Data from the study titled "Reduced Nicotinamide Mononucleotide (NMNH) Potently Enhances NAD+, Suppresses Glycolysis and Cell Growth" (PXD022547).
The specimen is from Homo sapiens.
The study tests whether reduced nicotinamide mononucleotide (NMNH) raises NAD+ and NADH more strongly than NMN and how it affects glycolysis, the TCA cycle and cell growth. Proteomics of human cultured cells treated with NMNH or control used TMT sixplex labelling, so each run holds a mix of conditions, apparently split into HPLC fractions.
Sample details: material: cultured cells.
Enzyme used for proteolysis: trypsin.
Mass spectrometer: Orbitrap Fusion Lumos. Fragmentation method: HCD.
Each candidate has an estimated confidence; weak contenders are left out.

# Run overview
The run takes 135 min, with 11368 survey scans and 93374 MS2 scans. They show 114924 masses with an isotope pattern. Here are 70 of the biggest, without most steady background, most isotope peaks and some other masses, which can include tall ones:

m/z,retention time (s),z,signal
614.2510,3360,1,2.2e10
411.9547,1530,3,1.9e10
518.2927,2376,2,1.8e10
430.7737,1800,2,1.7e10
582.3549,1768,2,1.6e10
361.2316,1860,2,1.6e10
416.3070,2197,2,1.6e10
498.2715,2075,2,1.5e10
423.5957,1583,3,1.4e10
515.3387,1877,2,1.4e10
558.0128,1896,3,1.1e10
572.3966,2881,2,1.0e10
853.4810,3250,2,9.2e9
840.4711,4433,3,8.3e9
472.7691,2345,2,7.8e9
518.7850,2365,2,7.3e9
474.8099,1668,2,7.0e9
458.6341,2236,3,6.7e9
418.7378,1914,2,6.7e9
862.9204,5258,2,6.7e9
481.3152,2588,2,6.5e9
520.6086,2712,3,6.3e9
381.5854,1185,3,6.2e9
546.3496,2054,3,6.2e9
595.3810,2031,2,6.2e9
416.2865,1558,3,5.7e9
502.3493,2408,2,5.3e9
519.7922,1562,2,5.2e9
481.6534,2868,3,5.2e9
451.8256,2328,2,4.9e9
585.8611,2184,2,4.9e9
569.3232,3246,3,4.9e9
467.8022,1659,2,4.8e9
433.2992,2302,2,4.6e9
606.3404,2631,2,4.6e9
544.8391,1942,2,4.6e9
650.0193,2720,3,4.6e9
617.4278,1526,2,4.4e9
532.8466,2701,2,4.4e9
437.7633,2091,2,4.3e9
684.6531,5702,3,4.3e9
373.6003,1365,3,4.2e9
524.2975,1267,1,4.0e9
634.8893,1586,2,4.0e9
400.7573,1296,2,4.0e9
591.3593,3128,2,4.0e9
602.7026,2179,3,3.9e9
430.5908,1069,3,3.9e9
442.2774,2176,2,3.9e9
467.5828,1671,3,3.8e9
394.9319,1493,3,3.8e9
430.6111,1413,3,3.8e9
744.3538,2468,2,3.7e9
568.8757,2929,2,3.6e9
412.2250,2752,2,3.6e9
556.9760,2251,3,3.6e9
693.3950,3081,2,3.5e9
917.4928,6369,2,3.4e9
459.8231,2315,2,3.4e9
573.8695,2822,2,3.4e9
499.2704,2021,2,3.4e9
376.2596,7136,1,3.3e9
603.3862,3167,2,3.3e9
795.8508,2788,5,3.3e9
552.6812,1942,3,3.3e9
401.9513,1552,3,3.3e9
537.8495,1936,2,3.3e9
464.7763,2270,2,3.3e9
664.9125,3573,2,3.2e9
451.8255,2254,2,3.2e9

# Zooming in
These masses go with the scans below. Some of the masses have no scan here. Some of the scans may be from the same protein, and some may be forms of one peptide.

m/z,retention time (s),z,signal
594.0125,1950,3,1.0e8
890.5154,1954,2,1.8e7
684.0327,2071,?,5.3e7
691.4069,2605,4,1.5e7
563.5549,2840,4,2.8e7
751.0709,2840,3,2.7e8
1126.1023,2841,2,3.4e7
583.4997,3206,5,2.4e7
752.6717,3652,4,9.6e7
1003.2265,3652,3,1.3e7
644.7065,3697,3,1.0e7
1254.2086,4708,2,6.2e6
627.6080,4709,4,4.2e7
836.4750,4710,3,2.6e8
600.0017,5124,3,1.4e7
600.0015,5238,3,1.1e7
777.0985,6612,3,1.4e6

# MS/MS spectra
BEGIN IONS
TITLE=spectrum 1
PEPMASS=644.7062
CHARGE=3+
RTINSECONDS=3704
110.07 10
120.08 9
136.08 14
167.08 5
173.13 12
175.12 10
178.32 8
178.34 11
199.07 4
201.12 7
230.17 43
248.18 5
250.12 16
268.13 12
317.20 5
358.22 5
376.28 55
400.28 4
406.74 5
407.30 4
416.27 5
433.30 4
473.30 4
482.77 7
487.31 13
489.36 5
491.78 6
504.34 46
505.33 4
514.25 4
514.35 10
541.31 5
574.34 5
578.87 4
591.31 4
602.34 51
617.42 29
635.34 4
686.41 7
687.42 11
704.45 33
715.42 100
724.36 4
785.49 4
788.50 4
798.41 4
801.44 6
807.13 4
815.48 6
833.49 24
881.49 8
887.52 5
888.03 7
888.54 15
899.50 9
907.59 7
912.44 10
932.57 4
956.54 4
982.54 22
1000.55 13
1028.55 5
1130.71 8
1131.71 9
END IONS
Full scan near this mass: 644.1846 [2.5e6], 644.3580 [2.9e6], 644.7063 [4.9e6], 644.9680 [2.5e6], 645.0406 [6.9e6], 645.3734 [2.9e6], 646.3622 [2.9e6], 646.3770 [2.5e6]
What it could be:
1. (tmt)-SVGELPSTVESLQK(tmt) - almost certain, 99%
Protein: Cytoskeleton-associated protein 4 (CKAP4, Q07065)
Peak labels:
715.42	b5
376.28	y1
602.34	b4
504.34	y2
230.17	intact tag
704.45	y4
617.42	y3
833.49	y5
982.54	b8-H2O
1000.55	b8
487.31	y2-NH3
173.13	int(TV-CO)
687.42	y4-NH3
899.50	b7
881.49	b7-H2O
201.12	int(TV)
815.48	y5-H2O
317.20	b1
416.27	b2
514.25	int(PSTVE)
932.57	y6

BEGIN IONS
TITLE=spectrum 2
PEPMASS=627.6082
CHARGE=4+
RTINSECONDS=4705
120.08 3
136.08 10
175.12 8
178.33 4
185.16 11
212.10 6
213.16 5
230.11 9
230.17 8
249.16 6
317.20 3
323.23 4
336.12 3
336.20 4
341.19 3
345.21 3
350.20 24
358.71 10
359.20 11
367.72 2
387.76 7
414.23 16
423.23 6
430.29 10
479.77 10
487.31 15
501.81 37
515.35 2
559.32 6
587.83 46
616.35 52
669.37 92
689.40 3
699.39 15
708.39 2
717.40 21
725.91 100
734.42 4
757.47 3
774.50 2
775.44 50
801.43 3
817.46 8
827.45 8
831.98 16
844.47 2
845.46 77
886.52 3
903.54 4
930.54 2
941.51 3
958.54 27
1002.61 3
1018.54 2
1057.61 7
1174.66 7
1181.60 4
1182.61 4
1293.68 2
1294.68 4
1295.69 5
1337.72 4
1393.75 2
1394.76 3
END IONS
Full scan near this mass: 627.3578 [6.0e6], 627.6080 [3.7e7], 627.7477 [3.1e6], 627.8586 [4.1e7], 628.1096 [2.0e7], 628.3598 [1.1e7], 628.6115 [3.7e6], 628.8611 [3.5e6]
What it could be:
1. (tmt)-SLGETQLVLYGDVEELK(tmt)R - almost certain, 99%
Protein: Cytoskeleton-associated protein 4 (CKAP4, Q07065)
Peak labels:
725.91	y10(2+)
669.37	y9(2+)
845.46	b6
616.35	b4
775.44	y11(2+)
587.83	y8(2+)
501.81	y6(2+)
958.54	b7
717.40	b5
831.98	y12(2+)
487.31	b3
699.39	b5-H2O
185.16	int(LV-CO)
430.29	b2
136.08	imm(Y)
230.11	int(TQ)
175.12	y1
827.45	b6-H2O
230.17	intact tag
817.46	a6
1057.61	b8
387.76	y4(2+)
1174.66	y8
559.32	y7(2+)
212.10	int(TQ-H2O)
213.16	int(LV)
323.23	y3(2+)
903.54	y5
1337.72	y9
317.20	b1
336.12	int(YGD)
886.52	y5-NH3
941.51	b7-NH3
689.40	a5
1002.61	y6
757.47	y4-NH3
930.54	a7
774.50	y4
515.35	y2-NH3

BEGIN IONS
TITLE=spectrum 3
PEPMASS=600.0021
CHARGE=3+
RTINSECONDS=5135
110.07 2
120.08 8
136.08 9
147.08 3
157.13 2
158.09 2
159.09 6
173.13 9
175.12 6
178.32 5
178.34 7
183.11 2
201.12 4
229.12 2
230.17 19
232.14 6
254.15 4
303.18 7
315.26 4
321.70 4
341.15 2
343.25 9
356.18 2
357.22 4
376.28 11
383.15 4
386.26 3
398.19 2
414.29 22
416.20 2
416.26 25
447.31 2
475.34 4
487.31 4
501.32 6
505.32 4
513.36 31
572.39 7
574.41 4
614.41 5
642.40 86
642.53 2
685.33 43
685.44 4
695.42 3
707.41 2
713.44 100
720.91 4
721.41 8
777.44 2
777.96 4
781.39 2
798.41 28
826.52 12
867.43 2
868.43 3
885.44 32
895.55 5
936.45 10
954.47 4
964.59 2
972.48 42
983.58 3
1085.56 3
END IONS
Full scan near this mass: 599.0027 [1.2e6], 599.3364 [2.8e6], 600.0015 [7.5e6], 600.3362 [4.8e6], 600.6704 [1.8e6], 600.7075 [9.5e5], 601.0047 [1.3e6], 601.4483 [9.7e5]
What it could be:
1. (tmt)-LAVEALSSLDGD(-h2o)LAGR - about even, 45%
2. (tmt)-LAVEALSSLD(-h2o)GDLAGR - about even, 45%
The site of the modification is ambiguous.
Protein: Creatine kinase B-type (CKB, P12277)
Peak labels, taking the likeliest candidate:
713.44	b5
642.40	b4
685.33	y7
972.48	y10
885.44	y9
513.36	b3
798.41	y8
416.26	y4
414.29	b2
230.17	intact tag
826.52	b6
173.13	int(LS-CO)
343.25	b1
303.18	y3
175.12	y1
232.14	y2
614.41	a4
895.55	b7-H2O
685.44	a5
201.12	int(LS)
383.15	int(LDGD(-h2o))
954.47	y10-H2O
315.26	a1
1085.56	y11
183.11	int(LS-H2O)
158.09	y1-NH3
229.12	int(VE)
781.39	y8-NH3
867.43	y9-H2O

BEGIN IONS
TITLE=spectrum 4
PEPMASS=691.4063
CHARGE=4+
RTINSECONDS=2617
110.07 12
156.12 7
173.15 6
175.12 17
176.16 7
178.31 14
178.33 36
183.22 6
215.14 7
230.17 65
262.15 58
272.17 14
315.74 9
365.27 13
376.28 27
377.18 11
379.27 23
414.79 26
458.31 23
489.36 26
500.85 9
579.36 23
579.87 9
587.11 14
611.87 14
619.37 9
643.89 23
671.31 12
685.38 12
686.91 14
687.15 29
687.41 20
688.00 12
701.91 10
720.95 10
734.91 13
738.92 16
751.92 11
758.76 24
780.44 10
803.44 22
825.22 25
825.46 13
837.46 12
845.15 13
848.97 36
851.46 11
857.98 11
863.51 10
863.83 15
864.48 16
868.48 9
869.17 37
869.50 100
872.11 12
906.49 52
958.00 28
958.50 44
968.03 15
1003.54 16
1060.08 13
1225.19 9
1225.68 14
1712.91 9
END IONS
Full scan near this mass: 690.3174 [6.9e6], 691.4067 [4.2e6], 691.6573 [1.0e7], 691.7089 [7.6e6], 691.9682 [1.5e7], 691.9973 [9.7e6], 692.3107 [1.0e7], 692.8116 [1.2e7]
What it could be:
1. (tmt)-AK(tmt)VASLEESEGNK(tmt)QDLK(tmt) - almost certain, 99%
Protein: Cytoskeleton-associated protein 4 (CKAP4, Q07065)
Peak labels:
230.17	intact tag
687.15	prec-NH3(4+)
376.28	y1
414.79	b4(2+)
489.36	y2
758.76	b15(3+)
458.31	b5(2+)
379.27	b3(2+)
579.36	b7(2+)
643.89	b8(2+)
803.44	y10(2+)
687.41	b9(2+)
1003.54	y14(2+)
738.92	y9(2+)
968.03	y13(2+)
686.91	prec-H2O(4+)
837.46	b12(2+)
751.92	b10(2+)
780.44	b11(2+)

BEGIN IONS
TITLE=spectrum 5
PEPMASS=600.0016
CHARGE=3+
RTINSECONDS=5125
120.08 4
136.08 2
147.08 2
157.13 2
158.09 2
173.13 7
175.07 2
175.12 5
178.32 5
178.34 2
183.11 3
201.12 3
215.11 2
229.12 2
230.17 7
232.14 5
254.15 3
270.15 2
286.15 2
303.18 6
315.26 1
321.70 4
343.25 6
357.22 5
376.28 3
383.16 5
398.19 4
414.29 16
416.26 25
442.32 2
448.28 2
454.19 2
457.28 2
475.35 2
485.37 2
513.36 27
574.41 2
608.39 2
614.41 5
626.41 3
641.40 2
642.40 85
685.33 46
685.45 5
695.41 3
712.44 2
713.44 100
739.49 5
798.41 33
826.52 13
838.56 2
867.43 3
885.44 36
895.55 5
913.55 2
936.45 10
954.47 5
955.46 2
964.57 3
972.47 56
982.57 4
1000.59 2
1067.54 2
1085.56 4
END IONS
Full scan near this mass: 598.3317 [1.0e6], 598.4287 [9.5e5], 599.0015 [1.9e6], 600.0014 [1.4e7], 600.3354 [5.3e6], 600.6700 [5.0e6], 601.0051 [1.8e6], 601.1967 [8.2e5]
What it could be:
1. (tmt)-LAVEALSSLDGD(-h2o)LAGR - about even, 45%
2. (tmt)-LAVEALSSLD(-h2o)GDLAGR - about even, 45%
The site of the modification is ambiguous.
Protein: Creatine kinase B-type (CKB, P12277)
Peak labels, taking the likeliest candidate:
713.44	b5
642.40	b4
972.47	y10
685.33	y7
885.44	y9
798.41	y8
513.36	b3
416.26	y4
414.29	b2
826.52	b6
230.17	intact tag
173.13	int(LS-CO)
343.25	b1
303.18	y3
685.45	a5
175.12	y1
383.16	int(LDGD(-h2o))
895.55	b7-H2O
954.47	y10-H2O
232.14	y2
614.41	a4
982.57	b8-H2O
1085.56	y11
867.43	y9-H2O
201.12	int(LS)
183.11	int(LS-H2O)
1067.54	y11-H2O
485.37	a3
147.08	int(SS-CO)
158.09	y1-NH3
286.15	y3-NH3
229.12	int(VE)
215.11	y2-NH3
1000.59	b8
175.07	int(SS)
315.26	a1

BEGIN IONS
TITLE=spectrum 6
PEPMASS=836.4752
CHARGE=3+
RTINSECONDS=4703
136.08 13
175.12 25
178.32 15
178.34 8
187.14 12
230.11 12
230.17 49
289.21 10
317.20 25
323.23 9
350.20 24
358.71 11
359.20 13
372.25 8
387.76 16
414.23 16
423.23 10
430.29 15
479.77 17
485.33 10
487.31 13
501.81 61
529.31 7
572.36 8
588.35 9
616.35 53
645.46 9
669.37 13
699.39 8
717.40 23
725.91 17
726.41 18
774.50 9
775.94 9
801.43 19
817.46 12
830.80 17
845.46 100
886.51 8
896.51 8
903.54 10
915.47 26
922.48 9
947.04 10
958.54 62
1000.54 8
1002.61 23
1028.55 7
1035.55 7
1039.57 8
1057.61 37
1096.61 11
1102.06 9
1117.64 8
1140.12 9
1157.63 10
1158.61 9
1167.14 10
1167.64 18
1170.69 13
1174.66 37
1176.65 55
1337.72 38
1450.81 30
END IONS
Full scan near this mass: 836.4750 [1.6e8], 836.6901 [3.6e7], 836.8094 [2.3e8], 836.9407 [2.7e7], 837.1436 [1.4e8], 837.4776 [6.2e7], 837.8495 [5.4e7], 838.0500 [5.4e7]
The same neutral mass as scan 2, in a different charge state and at about the same time. The peaks in common include that scan's y4(2+), y5, y6, y6(2+), y8, y9, y9(2+) and y10(2+).
What it could be:
1. (tmt)-SLGETQLVLYGDVEELK(tmt)R - almost certain, 99%
Protein: Cytoskeleton-associated protein 4 (CKAP4, Q07065)
Peak labels:
845.46	b6
958.54	b7
501.81	y6(2+)
616.35	b4
230.17	intact tag
1337.72	y9
1174.66	y8
1057.61	b8
1450.81	y10
317.20	b1
175.12	y1
717.40	b5
1002.61	y6
726.41	y10(2+) isotope
830.80	prec-NH3(3+)
725.91	y10(2+)
387.76	y4(2+)
430.29	b2
487.31	b3
136.08	imm(Y)
1170.69	b9
669.37	y9(2+)
230.11	int(TQ)
817.46	a6
903.54	y5
289.21	a1
1157.63	y8-NH3
323.23	y3(2+)
645.46	y3
774.50	y4
699.39	b5-H2O
1039.57	y16(2+)
1117.64	y7
886.51	y5-NH3

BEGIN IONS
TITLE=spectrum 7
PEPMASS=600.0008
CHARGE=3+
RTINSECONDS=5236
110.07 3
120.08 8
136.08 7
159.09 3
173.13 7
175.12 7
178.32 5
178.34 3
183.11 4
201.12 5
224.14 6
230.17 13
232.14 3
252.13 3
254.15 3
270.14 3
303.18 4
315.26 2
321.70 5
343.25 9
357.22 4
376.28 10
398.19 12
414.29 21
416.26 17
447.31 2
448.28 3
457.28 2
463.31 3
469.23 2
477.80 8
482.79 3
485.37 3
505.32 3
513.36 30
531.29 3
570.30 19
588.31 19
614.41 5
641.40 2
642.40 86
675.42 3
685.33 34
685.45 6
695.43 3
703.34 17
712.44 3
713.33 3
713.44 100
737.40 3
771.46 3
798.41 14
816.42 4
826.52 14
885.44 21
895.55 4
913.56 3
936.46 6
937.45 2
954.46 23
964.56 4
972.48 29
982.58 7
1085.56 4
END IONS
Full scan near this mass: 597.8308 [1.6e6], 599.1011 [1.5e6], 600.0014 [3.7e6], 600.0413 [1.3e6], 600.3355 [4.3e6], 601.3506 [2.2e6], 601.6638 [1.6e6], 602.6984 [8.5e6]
What it could be:
1. (tmt)-LAVEALSS(-h2o)LDGDLAGR - more likely than not, 80%
2. (tmt)-LAVEALSSLD(-h2o)GDLAGR - less likely, 5%
The site of the modification is ambiguous.
Protein: Creatine kinase B-type (CKB, P12277)
Peak labels, taking the likeliest candidate:
713.44	b5
642.40	b4
685.33	y7-H2O
513.36	b3
972.48	y10
954.46	y10-H2O
885.44	y9
414.29	b2
570.30	y6-H2O
588.31	y6
416.26	y4
703.34	y7
798.41	y8-H2O
826.52	b6
230.17	intact tag
343.25	b1
982.58	b8
175.12	y1
173.13	int(LS-CO)
685.45	a5
614.41	a4
201.12	int(LS)
816.42	y8
303.18	y3
1085.56	y11
183.11	int(S(-h2o)L)
895.55	b7-H2O
964.56	b8-H2O
485.37	a3
232.14	y2
695.43	b5-H2O
913.56	b7
531.29	y5
270.14	int(LSS(-h2o))
252.13	int(LSS(-h2o)-H2O)
315.26	a1

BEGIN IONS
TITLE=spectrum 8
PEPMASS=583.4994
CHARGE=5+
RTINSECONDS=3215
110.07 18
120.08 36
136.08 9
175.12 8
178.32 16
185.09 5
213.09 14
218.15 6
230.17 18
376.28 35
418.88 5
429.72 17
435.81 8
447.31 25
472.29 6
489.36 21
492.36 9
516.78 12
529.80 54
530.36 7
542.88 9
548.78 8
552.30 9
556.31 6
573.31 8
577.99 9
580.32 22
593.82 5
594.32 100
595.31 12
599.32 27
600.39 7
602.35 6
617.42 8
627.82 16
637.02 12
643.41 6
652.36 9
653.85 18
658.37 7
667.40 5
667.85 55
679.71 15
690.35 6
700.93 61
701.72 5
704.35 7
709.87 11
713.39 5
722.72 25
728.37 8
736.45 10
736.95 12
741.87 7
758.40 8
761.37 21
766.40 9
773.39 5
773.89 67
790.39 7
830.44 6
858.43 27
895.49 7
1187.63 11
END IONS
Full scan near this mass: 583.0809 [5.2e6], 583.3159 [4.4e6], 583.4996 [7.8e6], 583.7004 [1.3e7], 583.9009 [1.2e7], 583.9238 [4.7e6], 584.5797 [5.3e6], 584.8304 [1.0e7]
What it could be:
1. (tmt)-LRFPAEDEFPDLSAHNNHM(ox)AK(tmt) - almost certain, 99%
Protein: Creatine kinase B-type (CKB, P12277)
Peak labels:
594.32	b8(2+)
773.89	b11(2+)
667.85	b9(2+)
529.80	b7(2+)
120.08	imm(F)
376.28	y1
447.31	y2
110.07	imm(H)
230.17	intact tag
627.82	y9(2+)
213.09	int(PD)
516.78	y7-CH4SO(2+)
1187.63	b8
709.87	y11-CH4SO(2+)
548.78	y7(2+)
728.37	b17(3+)
758.40	y12-CH4SO(2+)
741.87	y11(2+)
790.39	y12(2+)
895.49	y6-CH4SO
690.35	b16(3+)
830.44	b12(2+)
472.29	b6(2+)
185.09	int(PD-CO)
418.88	y9(3+)

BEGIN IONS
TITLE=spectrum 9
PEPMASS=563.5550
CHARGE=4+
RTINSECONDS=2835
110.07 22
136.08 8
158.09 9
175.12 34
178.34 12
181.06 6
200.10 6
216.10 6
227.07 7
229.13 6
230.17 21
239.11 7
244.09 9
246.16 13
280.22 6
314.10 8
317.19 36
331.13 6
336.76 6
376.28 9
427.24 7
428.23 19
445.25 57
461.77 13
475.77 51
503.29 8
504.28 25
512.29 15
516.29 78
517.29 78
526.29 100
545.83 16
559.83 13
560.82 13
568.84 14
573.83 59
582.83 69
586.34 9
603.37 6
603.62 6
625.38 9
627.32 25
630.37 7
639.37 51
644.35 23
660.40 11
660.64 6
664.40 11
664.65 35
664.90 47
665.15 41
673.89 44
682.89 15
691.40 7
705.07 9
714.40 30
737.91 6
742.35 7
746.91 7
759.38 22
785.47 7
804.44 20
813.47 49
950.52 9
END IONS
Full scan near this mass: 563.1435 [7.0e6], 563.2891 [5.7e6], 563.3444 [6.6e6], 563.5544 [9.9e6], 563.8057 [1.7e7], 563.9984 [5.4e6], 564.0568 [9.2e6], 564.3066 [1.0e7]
What it could be:
1. (tmt)-VQEQVHTLLSQDQAQAAR - almost certain, 99%
Protein: Cytoskeleton-associated protein 4 (CKAP4, Q07065)
Peak labels:
526.29	b7(2+)
517.29	b7-H2O(2+)
516.29	y5
582.83	b8(2+)
573.83	b8-H2O(2+)
445.25	y4
475.77	b6(2+)
639.37	b9(2+)
813.47	b5
673.89	b10-H2O(2+)
317.19	y3
175.12	y1
714.40	b4
627.32	y6-NH3
644.35	y6
759.38	y7
110.07	imm(H)
230.17	intact tag
804.44	b12(2+)
428.23	y4-NH3
682.89	b10(2+)
246.16	y2
158.09	y1-NH3
950.52	b6
586.34	b3
244.09	int(QD)
427.24	y4-H2O
630.37	b9-H2O(2+)
742.35	y7-NH3
785.47	a5
239.11	int(HT)
331.13	int(SQD)
200.10	int(QA)
216.10	int(SQ)
737.91	b11-H2O(2+)
229.13	y2-NH3

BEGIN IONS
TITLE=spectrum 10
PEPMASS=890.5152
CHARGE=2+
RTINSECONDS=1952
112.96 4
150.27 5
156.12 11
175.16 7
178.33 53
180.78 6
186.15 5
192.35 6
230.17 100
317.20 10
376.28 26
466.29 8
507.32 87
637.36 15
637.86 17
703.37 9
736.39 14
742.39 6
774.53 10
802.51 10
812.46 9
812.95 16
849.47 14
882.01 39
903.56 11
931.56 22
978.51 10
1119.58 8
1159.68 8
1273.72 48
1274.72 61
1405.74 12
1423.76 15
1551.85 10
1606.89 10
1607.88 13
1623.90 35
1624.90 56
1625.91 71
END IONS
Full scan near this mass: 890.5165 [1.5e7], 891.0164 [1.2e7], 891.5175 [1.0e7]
What it could be:
1. (tmt)-SQK(tmt)EINDMK(tmt) - almost certain, 99%
Protein: Cytoskeleton-associated protein 4 (CKAP4, Q07065)
Peak labels:
230.17	intact tag
507.32	y2
1274.72	b7 isotope
1273.72	b7
882.01	prec-NH3(2+)
376.28	y1
931.56	b4
637.86	b7(2+) isotope
637.36	b7(2+)
849.47	y5
736.39	y4
978.51	y6
317.20	b1
774.53	a3
802.51	b3
466.29	b4(2+)

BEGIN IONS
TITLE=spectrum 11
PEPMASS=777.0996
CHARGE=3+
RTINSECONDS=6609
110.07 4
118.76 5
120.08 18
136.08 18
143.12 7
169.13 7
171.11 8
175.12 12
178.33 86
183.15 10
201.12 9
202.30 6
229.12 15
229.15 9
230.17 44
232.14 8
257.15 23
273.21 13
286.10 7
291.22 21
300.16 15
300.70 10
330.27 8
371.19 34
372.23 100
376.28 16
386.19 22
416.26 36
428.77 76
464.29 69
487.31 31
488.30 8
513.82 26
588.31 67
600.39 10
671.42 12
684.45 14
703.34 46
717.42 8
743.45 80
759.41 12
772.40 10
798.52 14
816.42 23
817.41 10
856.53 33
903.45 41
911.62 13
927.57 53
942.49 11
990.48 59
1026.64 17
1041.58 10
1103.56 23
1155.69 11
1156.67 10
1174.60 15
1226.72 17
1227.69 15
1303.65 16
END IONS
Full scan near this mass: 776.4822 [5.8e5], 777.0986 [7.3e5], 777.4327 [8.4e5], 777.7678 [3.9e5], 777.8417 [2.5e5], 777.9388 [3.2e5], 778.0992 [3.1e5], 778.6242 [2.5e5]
What it could be:
1. (tmt)-AIEK(lac)LAVEALSSLDGDLAGR - more likely than not, 75%
Protein: Creatine kinase B-type (CKB, P12277), if the peptide is right
Peak labels:
372.23	b4(2+)
743.45	b4
428.77	b5(2+)
464.29	b6(2+)
588.31	y6
990.48	y10
927.57	b6
703.34	y7
230.17	intact tag
903.45	y9
416.26	y4
371.19	int(AVEA)
856.53	b5
513.82	b7(2+)
816.42	y8
1103.56	y11
1226.72	b9
1026.64	b7
1303.65	y13
229.12	int(VE)
300.16	int(AVE)
1174.60	y12
273.21	a1
175.12	y1
1155.69	b8
201.12	int(LS)
232.14	y2
171.11	int(AV)
143.12	int(AV-CO)

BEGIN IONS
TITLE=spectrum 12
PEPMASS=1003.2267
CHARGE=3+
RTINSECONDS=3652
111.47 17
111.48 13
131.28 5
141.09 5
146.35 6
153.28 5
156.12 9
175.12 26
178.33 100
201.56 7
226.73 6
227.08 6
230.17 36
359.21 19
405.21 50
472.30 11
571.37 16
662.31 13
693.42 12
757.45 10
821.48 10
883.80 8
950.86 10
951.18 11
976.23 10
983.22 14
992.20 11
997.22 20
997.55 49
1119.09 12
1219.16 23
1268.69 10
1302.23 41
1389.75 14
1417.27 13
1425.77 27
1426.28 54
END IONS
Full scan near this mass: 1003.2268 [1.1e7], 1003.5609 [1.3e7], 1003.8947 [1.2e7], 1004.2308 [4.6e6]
What it could be:
1. (tmt)-ELVSLK(tmt)QEQQAFK(tmt)EAADTER - almost certain, 99%
Protein: Cytoskeleton-associated protein 4 (CKAP4, Q07065)
Peak labels:
405.21	y3
997.55	prec-NH3(3+)
1302.23	b17(2+)
230.17	intact tag
175.12	y1
1219.16	y17(2+)
997.22	prec-H2O(3+)
359.21	b1
571.37	b3
662.31	y6
1417.27	b19(2+)
693.42	b8(2+)
1119.09	y15(2+)
472.30	b2
757.45	b9(2+)
1268.69	y18(2+)
821.48	b10(2+)

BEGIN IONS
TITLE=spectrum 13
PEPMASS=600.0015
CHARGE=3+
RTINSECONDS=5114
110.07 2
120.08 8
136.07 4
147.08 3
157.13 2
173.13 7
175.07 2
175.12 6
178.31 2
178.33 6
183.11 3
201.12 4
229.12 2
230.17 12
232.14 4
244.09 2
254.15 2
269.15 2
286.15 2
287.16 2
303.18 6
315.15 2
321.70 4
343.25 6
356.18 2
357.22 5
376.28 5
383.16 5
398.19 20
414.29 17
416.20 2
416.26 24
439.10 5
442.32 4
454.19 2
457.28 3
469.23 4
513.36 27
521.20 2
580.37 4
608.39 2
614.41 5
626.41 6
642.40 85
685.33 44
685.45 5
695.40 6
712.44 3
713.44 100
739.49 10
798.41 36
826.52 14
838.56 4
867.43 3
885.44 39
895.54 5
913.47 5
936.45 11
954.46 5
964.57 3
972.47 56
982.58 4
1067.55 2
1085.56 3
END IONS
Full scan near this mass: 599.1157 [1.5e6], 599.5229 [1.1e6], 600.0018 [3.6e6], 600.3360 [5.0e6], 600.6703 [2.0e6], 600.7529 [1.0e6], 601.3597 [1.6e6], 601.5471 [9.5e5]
What it could be:
1. (tmt)-LAVEALSSLD(-h2o)GDLAGR - about even, 45%
2. (tmt)-LAVEALSSLDGD(-h2o)LAGR - about even, 45%
The site of the modification is ambiguous.
Protein: Creatine kinase B-type (CKB, P12277)
Peak labels, taking the likeliest candidate:
713.44	b5
642.40	b4
972.47	y10
685.33	y7
885.44	y9
798.41	y8
513.36	b3
416.26	y4
414.29	b2
826.52	b6
230.17	intact tag
173.13	int(LS-CO)
303.18	y3
343.25	b1
175.12	y1
895.54	b7-H2O
383.16	int(LD(-h2o)GD)
685.45	a5
614.41	a4
954.46	y10-H2O
232.14	y2
201.12	int(LS)
982.58	b8-H2O
1085.56	y11
183.11	int(LS-H2O)
147.08	int(SS-CO)
867.43	y9-H2O
229.12	int(VE)
286.15	y3-NH3
1067.55	y11-H2O
175.07	int(SS)

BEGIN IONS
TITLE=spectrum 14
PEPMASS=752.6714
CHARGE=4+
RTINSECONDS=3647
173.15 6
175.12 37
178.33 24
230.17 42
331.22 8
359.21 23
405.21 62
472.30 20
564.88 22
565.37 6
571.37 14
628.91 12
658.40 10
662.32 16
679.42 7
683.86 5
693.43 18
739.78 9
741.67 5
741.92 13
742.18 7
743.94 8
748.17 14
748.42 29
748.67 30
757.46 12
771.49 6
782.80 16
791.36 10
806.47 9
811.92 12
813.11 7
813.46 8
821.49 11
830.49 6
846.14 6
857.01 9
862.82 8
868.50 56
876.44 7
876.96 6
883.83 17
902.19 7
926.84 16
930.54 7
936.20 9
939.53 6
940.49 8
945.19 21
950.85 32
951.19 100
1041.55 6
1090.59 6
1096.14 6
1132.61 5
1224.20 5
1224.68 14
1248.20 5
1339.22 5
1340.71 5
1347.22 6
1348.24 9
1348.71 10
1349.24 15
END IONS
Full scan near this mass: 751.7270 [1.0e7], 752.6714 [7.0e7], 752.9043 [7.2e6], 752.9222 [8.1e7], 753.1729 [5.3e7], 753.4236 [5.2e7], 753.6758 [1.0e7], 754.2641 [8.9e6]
Same neutral mass as scan 12, in a different charge state and at about the same time. The peaks in common include scan 12's b2, b3, b8(2+), b9(2+), b10(2+), y1, y3 and y6.
What it could be:
1. (tmt)-ELVSLK(tmt)QEQQAFK(tmt)EAADTER - almost certain, 99%
Protein: Cytoskeleton-associated protein 4 (CKAP4, Q07065)
Peak labels:
405.21	y3
868.50	b17(3+)
230.17	intact tag
175.12	y1
748.67	prec-NH3(4+) isotope
748.42	prec-NH3(4+)
359.21	b1
564.88	b6(2+)
945.19	b19(3+)
472.30	b2
693.43	b8(2+)
883.83	y19(3+)
782.80	b14(3+)
662.32	y6
571.37	b3
748.17	prec-H2O(4+)
757.46	b9(2+)
628.91	b7(2+)
811.92	y12(2+)
821.49	b10(2+)
1348.71	y10-H2O
658.40	b4
791.36	y7
806.47	b15(3+)
739.78	b13(3+)
857.01	b11(2+)
331.22	a1
940.49	y14(2+)
813.11	y17(3+)
876.44	y13(2+)
902.19	b18(3+)
930.54	b12(2+)
771.49	b5
846.14	y18(3+)
683.86	y10(2+)

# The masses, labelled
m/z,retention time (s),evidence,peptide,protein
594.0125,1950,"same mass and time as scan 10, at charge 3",(tmt)-SQK(tmt)EINDMK(tmt),CKAP4
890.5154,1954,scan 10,(tmt)-SQK(tmt)EINDMK(tmt),CKAP4
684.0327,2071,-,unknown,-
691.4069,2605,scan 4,(tmt)-AK(tmt)VASLEESEGNK(tmt)QDLK(tmt),CKAP4
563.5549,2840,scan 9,(tmt)-VQEQVHTLLSQDQAQAAR,CKAP4
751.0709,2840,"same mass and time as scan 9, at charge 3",(tmt)-VQEQVHTLLSQDQAQAAR,CKAP4
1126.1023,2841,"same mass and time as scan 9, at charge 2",(tmt)-VQEQVHTLLSQDQAQAAR,CKAP4
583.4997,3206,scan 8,(tmt)-LRFPAEDEFPDLSAHNNHM(ox)AK(tmt),CKB
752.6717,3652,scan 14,(tmt)-ELVSLK(tmt)QEQQAFK(tmt)EAADTER,CKAP4
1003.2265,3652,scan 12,(tmt)-ELVSLK(tmt)QEQQAFK(tmt)EAADTER,CKAP4
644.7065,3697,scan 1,(tmt)-SVGELPSTVESLQK(tmt),CKAP4
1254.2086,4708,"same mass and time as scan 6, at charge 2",(tmt)-SLGETQLVLYGDVEELK(tmt)R,CKAP4
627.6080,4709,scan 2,(tmt)-SLGETQLVLYGDVEELK(tmt)R,CKAP4
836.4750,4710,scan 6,(tmt)-SLGETQLVLYGDVEELK(tmt)R,CKAP4
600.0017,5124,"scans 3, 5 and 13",(tmt)-LAVEALSSLD(-h2o)GDLAGR (site uncertain),CKB
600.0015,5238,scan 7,(tmt)-LAVEALSS(-h2o)LDGDLAGR (site uncertain),CKB
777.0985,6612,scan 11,(tmt)-AIEK(lac)LAVEALSSLDGDLAGR (uncertain),"CKB, if the peptide is right"

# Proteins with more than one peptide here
- Scans 1, 2, 4, 6, 9, 10, 12 and 14: 6 peptides of Cytoskeleton-associated protein 4 (CKAP4, Q07065). These scans cover residues 262-287, 327-346 and 474-523 of its 602 residues.
- Scans 3, 5, 7, 8 and 13: 2 peptides of Creatine kinase B-type (CKB, P12277). These scans cover residues 12-32 and 157-172 of its 381 residues. Scan 11 may belong here too.